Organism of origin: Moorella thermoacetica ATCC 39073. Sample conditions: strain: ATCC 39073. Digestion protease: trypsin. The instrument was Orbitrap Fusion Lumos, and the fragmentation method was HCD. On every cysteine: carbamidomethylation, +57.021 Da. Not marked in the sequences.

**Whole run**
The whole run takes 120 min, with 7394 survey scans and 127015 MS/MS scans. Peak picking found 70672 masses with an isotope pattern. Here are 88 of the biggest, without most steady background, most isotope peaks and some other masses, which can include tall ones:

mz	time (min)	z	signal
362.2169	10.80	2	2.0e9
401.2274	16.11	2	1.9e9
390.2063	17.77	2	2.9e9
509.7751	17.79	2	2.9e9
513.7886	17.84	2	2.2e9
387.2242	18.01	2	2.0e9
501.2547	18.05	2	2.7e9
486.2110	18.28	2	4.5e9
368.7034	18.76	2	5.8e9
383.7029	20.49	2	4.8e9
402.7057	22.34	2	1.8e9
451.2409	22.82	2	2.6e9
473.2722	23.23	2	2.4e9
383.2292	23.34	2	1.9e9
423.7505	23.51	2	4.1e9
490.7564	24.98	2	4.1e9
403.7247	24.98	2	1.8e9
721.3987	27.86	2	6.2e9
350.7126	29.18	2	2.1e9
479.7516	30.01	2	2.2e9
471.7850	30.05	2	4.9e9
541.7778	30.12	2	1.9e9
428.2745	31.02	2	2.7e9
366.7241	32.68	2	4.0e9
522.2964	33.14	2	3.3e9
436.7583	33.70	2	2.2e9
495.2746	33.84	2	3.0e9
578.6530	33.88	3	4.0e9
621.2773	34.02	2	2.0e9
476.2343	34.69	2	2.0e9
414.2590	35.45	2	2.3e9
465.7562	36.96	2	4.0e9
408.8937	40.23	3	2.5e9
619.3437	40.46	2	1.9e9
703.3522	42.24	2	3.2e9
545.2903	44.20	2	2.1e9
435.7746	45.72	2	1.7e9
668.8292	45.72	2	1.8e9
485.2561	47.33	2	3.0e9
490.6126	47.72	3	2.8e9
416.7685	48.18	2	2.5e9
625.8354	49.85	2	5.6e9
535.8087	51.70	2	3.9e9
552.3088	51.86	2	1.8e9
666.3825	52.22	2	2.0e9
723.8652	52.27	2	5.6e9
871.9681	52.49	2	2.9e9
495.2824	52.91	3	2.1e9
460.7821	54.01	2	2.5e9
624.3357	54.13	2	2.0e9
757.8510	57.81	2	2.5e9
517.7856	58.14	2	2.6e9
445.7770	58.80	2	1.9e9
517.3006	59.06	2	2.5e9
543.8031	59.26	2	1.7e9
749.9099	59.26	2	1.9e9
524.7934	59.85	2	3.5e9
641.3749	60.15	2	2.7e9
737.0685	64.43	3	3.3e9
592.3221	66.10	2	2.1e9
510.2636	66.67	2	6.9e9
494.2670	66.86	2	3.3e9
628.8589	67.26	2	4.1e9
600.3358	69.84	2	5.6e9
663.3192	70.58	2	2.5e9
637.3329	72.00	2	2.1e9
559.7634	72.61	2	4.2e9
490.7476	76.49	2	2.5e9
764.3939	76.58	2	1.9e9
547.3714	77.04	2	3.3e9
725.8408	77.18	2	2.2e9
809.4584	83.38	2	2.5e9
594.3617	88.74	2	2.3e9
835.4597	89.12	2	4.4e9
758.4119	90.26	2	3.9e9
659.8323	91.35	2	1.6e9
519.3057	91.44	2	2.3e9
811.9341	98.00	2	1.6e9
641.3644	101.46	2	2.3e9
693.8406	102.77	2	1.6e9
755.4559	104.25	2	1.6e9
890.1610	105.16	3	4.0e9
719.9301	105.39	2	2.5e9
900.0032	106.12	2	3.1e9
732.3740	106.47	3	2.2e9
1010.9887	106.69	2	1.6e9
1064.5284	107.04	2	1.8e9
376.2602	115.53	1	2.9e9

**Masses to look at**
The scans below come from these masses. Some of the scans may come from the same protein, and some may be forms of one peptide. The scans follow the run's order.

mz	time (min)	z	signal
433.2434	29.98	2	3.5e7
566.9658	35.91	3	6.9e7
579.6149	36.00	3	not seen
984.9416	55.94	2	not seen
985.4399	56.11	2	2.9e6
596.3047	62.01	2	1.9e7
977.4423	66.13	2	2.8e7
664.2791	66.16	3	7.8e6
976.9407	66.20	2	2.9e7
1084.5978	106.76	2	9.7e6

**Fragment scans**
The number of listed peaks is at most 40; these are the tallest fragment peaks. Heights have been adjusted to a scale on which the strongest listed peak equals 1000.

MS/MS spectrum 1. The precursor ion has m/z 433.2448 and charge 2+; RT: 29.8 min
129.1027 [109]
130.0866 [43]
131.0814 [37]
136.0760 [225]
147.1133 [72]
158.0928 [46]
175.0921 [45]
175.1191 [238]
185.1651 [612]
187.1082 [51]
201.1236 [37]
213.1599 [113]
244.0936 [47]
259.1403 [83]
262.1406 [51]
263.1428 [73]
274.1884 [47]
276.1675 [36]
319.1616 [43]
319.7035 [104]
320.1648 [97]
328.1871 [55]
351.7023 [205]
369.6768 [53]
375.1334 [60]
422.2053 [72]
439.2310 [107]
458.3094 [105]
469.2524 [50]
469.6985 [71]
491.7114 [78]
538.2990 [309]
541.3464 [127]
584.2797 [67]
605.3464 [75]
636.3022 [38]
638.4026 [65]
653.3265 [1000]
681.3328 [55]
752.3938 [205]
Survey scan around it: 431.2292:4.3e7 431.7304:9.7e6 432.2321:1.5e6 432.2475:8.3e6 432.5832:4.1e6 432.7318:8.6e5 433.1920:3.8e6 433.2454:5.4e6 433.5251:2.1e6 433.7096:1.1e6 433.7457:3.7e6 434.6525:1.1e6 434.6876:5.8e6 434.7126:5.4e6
Best candidate: LVDVYTR
Confidence: very strong, 99%
Could also be: none in contention
Source protein: Malate dehydrogenase (Oxaloacetate decarboxylating) (Moth_0401, Q2RLF4)
What each peak is: y1 175.12, y2 276.17, y3 439.23, y4 538.30, y5 653.33, y6 752.39, b2 213.16, b3 328.19, y1-17 158.09, y2-17 259.14, y3-17 422.21, y5-17 636.30, a2 185.17, immonium Y 136.08

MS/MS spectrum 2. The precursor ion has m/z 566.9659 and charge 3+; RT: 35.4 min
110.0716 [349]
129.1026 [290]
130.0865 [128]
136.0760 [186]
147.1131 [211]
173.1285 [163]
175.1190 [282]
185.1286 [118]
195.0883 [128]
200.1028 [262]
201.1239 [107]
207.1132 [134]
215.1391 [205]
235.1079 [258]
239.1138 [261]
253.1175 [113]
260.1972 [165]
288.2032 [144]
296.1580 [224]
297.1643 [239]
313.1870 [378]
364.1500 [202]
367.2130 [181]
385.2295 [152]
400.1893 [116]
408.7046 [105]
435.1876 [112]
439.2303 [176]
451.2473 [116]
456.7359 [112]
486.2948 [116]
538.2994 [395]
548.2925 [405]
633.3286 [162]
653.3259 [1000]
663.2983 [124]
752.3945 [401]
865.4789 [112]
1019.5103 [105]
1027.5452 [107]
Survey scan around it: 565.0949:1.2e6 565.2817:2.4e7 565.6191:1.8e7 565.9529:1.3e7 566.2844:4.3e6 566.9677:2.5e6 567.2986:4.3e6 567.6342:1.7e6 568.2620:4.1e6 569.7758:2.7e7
Relative to scan 1, the neutral mass is about 833.40 Da heavier. The peaks in common include scan 1's y1, y3, y4, y5 and y6.
Best candidate: EIHKDPNLVDVYTR
Confidence: strong, 90%
Could also be: none in contention
Source protein: Malate dehydrogenase (Oxaloacetate decarboxylating) (Moth_0401, Q2RLF4)
What each peak is: y1 175.12, y3 439.23, y4 538.30, y5 653.33, y6 752.39, y7 865.48, b7-18^2 408.70, a2 215.14, immonium H 110.07, immonium Y 136.08

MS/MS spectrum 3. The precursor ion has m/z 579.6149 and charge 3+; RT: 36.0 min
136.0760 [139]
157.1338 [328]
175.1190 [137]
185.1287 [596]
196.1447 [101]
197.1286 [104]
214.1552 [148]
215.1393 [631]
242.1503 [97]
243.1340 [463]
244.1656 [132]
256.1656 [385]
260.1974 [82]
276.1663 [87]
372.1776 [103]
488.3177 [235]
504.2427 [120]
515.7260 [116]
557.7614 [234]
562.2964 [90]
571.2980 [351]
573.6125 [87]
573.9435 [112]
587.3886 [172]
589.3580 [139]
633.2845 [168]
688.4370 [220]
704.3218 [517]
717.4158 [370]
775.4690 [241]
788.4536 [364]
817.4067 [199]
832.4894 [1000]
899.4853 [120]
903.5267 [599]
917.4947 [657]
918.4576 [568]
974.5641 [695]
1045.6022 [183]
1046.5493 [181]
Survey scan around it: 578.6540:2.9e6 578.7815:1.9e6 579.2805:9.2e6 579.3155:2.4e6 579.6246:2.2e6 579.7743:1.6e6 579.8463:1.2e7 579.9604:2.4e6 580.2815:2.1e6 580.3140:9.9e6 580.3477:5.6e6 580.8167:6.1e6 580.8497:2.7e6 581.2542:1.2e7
Best candidate: EIHKDPNLVDVYTR with a calcium ion in place of two protons (+37.947 Da); the site is not settled
Confidence: weak, 40%
Could also be: something else - weak, 60%
Source protein: Malate dehydrogenase (Oxaloacetate decarboxylating) (Moth_0401, Q2RLF4), if the peptide is right
What each peak is: y1 175.12, y2 276.17, y9^2 557.76, b2 243.13, a2 215.14, precursor-18^3 573.61, precursor-17^3 573.94, immonium Y 136.08

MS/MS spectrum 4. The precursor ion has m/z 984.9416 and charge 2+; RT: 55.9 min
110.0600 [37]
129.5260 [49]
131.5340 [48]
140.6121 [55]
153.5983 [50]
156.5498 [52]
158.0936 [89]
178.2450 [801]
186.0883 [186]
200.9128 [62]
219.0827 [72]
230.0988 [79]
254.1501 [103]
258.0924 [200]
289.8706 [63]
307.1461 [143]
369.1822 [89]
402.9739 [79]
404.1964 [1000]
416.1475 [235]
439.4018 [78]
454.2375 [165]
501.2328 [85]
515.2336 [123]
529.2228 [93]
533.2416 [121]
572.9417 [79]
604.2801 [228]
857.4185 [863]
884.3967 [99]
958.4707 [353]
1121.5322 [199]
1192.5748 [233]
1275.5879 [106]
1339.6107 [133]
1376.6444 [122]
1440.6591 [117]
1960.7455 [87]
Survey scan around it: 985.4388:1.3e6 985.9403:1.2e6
Best candidate: NADDLTM(+15.99)AYTPGVAEPCK
Confidence: very strong, 99%
Could also be: none in contention
Source protein: Malate dehydrogenase (Oxaloacetate decarboxylating) (Moth_0401, Q2RLF4)
What each peak is: y2 307.15, y3 404.20, y4 533.24, y5 604.28, y8 857.42, y9 958.47, y10 1121.53, y11 1192.57, y12 1339.61, y13 1440.66, b2 186.09, b4 416.15, b5 529.22, y4-18 515.23, a2 158.09, a5 501.23, internal-M(+15.99)A 219.08, internal-PC-28 230.10, internal-PGV 254.15, internal-PC 258.09

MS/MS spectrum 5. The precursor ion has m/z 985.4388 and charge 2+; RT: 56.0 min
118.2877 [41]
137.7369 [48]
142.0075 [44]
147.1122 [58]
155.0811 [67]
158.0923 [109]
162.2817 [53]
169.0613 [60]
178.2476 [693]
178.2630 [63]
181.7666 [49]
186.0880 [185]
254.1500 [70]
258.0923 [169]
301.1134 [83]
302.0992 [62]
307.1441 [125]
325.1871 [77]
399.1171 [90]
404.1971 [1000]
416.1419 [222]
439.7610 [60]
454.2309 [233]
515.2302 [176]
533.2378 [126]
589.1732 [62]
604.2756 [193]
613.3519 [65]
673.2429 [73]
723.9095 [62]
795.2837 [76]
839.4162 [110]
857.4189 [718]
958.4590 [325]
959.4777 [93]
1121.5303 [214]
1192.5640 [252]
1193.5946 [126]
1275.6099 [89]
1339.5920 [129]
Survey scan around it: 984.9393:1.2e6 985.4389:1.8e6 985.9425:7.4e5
Best candidate: NADDLTM(+15.99)AYTPGVAEPCK as its M+1 isotope
Confidence: very strong, 99%
Could also be: none in contention
Source protein: Malate dehydrogenase (Oxaloacetate decarboxylating) (Moth_0401, Q2RLF4)
What each peak is: y1 147.11, y2 307.14, y3 404.20, y4 533.24, y5 604.28, y8 857.42, y9 958.46, y10 1121.53, y11 1192.56, y12 1339.59, b2 186.09, b3 301.11, b4 416.14, y4-18 515.23, y8-18 839.42, y12-64 1275.61, b2-17 169.06, b4-17 399.12, a2 158.09, internal-PG 155.08, internal-PGV 254.15, internal-PC 258.09, internal-ADD 302.10, internal-PGVA 325.19, internal-PGVAE 454.23

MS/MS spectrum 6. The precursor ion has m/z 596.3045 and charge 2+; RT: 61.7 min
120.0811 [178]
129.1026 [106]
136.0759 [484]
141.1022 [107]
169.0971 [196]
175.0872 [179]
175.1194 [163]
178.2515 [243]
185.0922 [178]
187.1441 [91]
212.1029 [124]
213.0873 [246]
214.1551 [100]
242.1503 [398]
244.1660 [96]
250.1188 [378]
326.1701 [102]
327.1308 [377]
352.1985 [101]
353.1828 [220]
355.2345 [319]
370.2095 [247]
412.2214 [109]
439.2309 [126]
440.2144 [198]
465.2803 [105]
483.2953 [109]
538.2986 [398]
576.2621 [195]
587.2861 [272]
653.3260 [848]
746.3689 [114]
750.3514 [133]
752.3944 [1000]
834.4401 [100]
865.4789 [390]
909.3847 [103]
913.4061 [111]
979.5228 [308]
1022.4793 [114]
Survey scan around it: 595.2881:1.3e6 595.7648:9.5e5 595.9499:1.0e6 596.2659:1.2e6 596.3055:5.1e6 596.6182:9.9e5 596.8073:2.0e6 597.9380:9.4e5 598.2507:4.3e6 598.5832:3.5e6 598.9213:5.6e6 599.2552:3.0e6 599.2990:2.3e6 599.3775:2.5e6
Relative to scan 1, the neutral mass is about 326.12 Da heavier. The peaks in common include scan 1's y1, y3, y4, y5 and y6.
Best candidate: DPNLVDVYTR
Confidence: very strong, 99%
Could also be: none in contention
Source protein: Malate dehydrogenase (Oxaloacetate decarboxylating) (Moth_0401, Q2RLF4)
What each peak is: y1 175.12, y3 439.23, y4 538.30, y5 653.33, y6 752.39, y7 865.48, y8 979.52, b2 213.09, b3 327.13, b4 440.21, a2 185.09, a4 412.22, internal-PN 212.10, immonium Y 136.08

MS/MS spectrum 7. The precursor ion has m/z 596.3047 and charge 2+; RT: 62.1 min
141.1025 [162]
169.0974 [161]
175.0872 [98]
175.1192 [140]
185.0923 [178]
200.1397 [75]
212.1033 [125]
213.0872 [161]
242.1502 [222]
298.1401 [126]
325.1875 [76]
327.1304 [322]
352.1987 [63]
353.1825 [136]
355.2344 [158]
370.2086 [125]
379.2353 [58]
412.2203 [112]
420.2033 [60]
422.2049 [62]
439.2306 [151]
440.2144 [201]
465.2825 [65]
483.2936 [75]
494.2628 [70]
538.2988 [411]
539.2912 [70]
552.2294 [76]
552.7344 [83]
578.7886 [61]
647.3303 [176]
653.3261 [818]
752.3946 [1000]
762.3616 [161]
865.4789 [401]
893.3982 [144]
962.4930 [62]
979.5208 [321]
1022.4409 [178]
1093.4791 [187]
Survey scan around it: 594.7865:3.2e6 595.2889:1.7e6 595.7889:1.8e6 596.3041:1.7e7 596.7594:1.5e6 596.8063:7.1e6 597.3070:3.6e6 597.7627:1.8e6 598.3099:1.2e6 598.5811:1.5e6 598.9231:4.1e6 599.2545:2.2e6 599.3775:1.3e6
The same precursor as scan 6 and at about the same time. Recurring here: scan 6's b4, y1, y3, y4, y5, y6, y7 and y8.
Best candidate: DPNLVDVYTR
Confidence: very strong, 99%
Could also be: none in contention
Source protein: Malate dehydrogenase (Oxaloacetate decarboxylating) (Moth_0401, Q2RLF4)
What each peak is: y1 175.12, y3 439.23, y4 538.30, y5 653.33, y6 752.39, y7 865.48, y8 979.52, b2 213.09, b3 327.13, b4 440.21, y8-17 962.49, b4-18 422.20, a2 185.09, a4 412.22, internal-PN 212.10, internal-PNL 325.19

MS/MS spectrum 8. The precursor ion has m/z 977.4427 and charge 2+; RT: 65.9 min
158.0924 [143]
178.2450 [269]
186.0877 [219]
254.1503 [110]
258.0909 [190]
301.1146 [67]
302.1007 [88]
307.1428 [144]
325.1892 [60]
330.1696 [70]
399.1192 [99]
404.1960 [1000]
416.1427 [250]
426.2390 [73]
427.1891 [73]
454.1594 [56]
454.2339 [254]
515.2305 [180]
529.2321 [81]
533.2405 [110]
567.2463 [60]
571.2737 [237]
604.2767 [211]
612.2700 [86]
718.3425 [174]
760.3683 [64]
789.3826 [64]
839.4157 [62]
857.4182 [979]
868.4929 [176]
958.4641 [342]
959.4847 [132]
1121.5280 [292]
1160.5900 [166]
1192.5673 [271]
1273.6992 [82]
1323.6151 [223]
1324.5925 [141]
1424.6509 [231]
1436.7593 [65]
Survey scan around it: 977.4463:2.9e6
Best candidate: NADDLTMAYTPGVAEPCK as its M+1 isotope
Confidence: very strong, 99%
Could also be: none in contention
Source protein: Malate dehydrogenase (Oxaloacetate decarboxylating) (Moth_0401, Q2RLF4)
What each peak is: y2 307.14, y3 404.20, y4 533.24, y5 604.28, y7 760.37, y8 857.42, y9 958.46, y10 1121.53, y11 1192.57, y12 1323.62, y13 1424.65, b2 186.09, b3 301.11, b4 416.14, b5 529.23, y4-18 515.23, y8-18 839.42, b4-17 399.12, b6-18 612.27, a2 158.09, internal-PGV 254.15, internal-PC 258.09, internal-ADD 302.10, internal-PGVA 325.19

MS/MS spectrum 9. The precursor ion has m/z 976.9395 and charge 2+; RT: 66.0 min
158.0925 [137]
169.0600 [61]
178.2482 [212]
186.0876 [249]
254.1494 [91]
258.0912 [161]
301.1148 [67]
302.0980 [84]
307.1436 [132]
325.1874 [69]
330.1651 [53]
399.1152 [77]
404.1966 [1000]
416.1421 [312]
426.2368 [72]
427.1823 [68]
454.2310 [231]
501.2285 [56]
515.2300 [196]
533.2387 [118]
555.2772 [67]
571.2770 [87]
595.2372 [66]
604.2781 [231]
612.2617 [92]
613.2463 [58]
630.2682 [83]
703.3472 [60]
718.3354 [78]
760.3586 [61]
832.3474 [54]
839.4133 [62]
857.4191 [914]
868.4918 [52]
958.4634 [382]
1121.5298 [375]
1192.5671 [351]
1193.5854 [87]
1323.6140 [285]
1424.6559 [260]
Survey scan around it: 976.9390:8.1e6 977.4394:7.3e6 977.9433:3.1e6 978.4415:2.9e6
Relative to scan 4, this peptide measures about 16.00 Da lighter. Shared peaks include scan 4's y2, y3, y4, y5, y8, y9, y10 and y11. Moved by the same mass: that scan's y12 to 1323.61, y13 to 1424.66.
Best candidate: NADDLTMAYTPGVAEPCK
Confidence: very strong, 99%
Could also be: none in contention
Source protein: Malate dehydrogenase (Oxaloacetate decarboxylating) (Moth_0401, Q2RLF4)
What each peak is: y2 307.14, y3 404.20, y4 533.24, y5 604.28, y6 703.35, y8 857.42, y9 958.46, y10 1121.53, y11 1192.57, y12 1323.61, y13 1424.66, b2 186.09, b3 301.11, b4 416.14, b6 630.27, b8 832.35, y4-18 515.23, y8-18 839.41, b2-17 169.06, b4-17 399.12, b6-18 612.26, b6-17 613.25, a2 158.09, internal-PGV 254.15, internal-PC 258.09, internal-ADD 302.10, internal-PGVA 325.19, internal-DLT 330.17, internal-PGVAE 454.23

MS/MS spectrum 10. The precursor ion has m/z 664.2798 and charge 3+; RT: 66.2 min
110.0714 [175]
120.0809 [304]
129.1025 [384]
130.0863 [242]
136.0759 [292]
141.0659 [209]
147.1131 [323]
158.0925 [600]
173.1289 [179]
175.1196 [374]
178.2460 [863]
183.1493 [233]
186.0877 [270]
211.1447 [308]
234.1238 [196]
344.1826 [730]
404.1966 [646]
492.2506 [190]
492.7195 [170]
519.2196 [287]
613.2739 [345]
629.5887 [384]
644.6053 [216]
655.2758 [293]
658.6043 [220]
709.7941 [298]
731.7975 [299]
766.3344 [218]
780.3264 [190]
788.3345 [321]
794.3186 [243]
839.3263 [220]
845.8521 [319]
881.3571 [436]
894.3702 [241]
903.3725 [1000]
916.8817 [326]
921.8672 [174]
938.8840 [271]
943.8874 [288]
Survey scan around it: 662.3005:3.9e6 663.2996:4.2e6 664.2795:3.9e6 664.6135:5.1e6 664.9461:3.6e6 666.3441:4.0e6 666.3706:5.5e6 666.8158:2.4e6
Best candidate: none found

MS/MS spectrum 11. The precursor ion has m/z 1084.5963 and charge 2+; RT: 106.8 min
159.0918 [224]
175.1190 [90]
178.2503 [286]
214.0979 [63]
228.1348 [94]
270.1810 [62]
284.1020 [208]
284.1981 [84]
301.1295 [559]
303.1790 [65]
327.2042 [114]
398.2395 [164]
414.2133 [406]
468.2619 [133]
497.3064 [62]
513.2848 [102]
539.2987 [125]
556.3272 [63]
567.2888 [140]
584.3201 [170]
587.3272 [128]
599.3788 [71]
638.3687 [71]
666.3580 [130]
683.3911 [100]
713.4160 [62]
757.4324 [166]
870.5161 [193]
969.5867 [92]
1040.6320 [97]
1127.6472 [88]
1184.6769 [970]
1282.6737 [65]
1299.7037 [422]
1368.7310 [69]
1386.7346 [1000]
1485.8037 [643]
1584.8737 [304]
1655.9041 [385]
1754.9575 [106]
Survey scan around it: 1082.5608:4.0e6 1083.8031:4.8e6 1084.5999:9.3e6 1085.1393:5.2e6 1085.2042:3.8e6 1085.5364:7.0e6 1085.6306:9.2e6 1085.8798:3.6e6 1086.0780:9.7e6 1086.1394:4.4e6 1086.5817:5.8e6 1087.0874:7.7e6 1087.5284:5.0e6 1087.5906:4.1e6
Best candidate: WNLVAVVSDGSAVLGLGNIGAR
Confidence: very strong, 99%
Could also be: none in contention
Source protein: Malate dehydrogenase (Oxaloacetate decarboxylating) (Moth_0401, Q2RLF4)
What each peak is: y1 175.12, y3 303.18, y6 587.33, y8 757.43, y9 870.52, y10 969.59, y11 1040.63, y12 1127.65, y13 1184.68, y14 1299.70, y15 1386.73, y16 1485.80, y17 1584.87, y18 1655.90, b2 301.13, b3 414.21, b4 513.28, b5 584.32, b6 683.39, y14-17 1282.67, y15-18 1368.73, b2-17 284.10, b5-17 567.29, b6-17 666.36, a5 556.33, internal-NL 228.13, internal-VAV 270.18, internal-LVA 284.20, internal-NLV 327.20, internal-NLVA 398.24, immonium W 159.09

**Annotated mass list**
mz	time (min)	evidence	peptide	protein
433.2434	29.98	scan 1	LVDVYTR	Malate dehydrogenase (Oxaloacetate decarboxylating) (Q2RLF4)
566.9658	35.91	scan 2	EIHKDPNLVDVYTR	Malate dehydrogenase (Oxaloacetate decarboxylating) (Q2RLF4)
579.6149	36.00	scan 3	EIHKDPNLVDVYTR plus a calcium ion in place of two protons (+37.947 Da), site not determined (only a guess)	Malate dehydrogenase (Oxaloacetate decarboxylating) (Q2RLF4), if the peptide is right
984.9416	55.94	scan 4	NADDLTM(+15.99)AYTPGVAEPCK	Malate dehydrogenase (Oxaloacetate decarboxylating) (Q2RLF4)
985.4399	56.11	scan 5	NADDLTM(+15.99)AYTPGVAEPCK as its M+1 isotope	Malate dehydrogenase (Oxaloacetate decarboxylating) (Q2RLF4)
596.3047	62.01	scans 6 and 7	DPNLVDVYTR	Malate dehydrogenase (Oxaloacetate decarboxylating) (Q2RLF4)
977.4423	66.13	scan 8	NADDLTMAYTPGVAEPCK as its M+1 isotope	Malate dehydrogenase (Oxaloacetate decarboxylating) (Q2RLF4)
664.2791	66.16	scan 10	unknown	-
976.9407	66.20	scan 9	NADDLTMAYTPGVAEPCK	Malate dehydrogenase (Oxaloacetate decarboxylating) (Q2RLF4)
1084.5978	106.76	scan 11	WNLVAVVSDGSAVLGLGNIGAR	Malate dehydrogenase (Oxaloacetate decarboxylating) (Q2RLF4)

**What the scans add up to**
- Scans 1, 2, 4, 5, 6, 7, 8, 9 and 11: 5 peptides of Malate dehydrogenase (Oxaloacetate decarboxylating) (Moth_0401, Q2RLF4). These scans cover residues 28-59 and 61-82 of its 407 residues. Scan 3 may belong here too.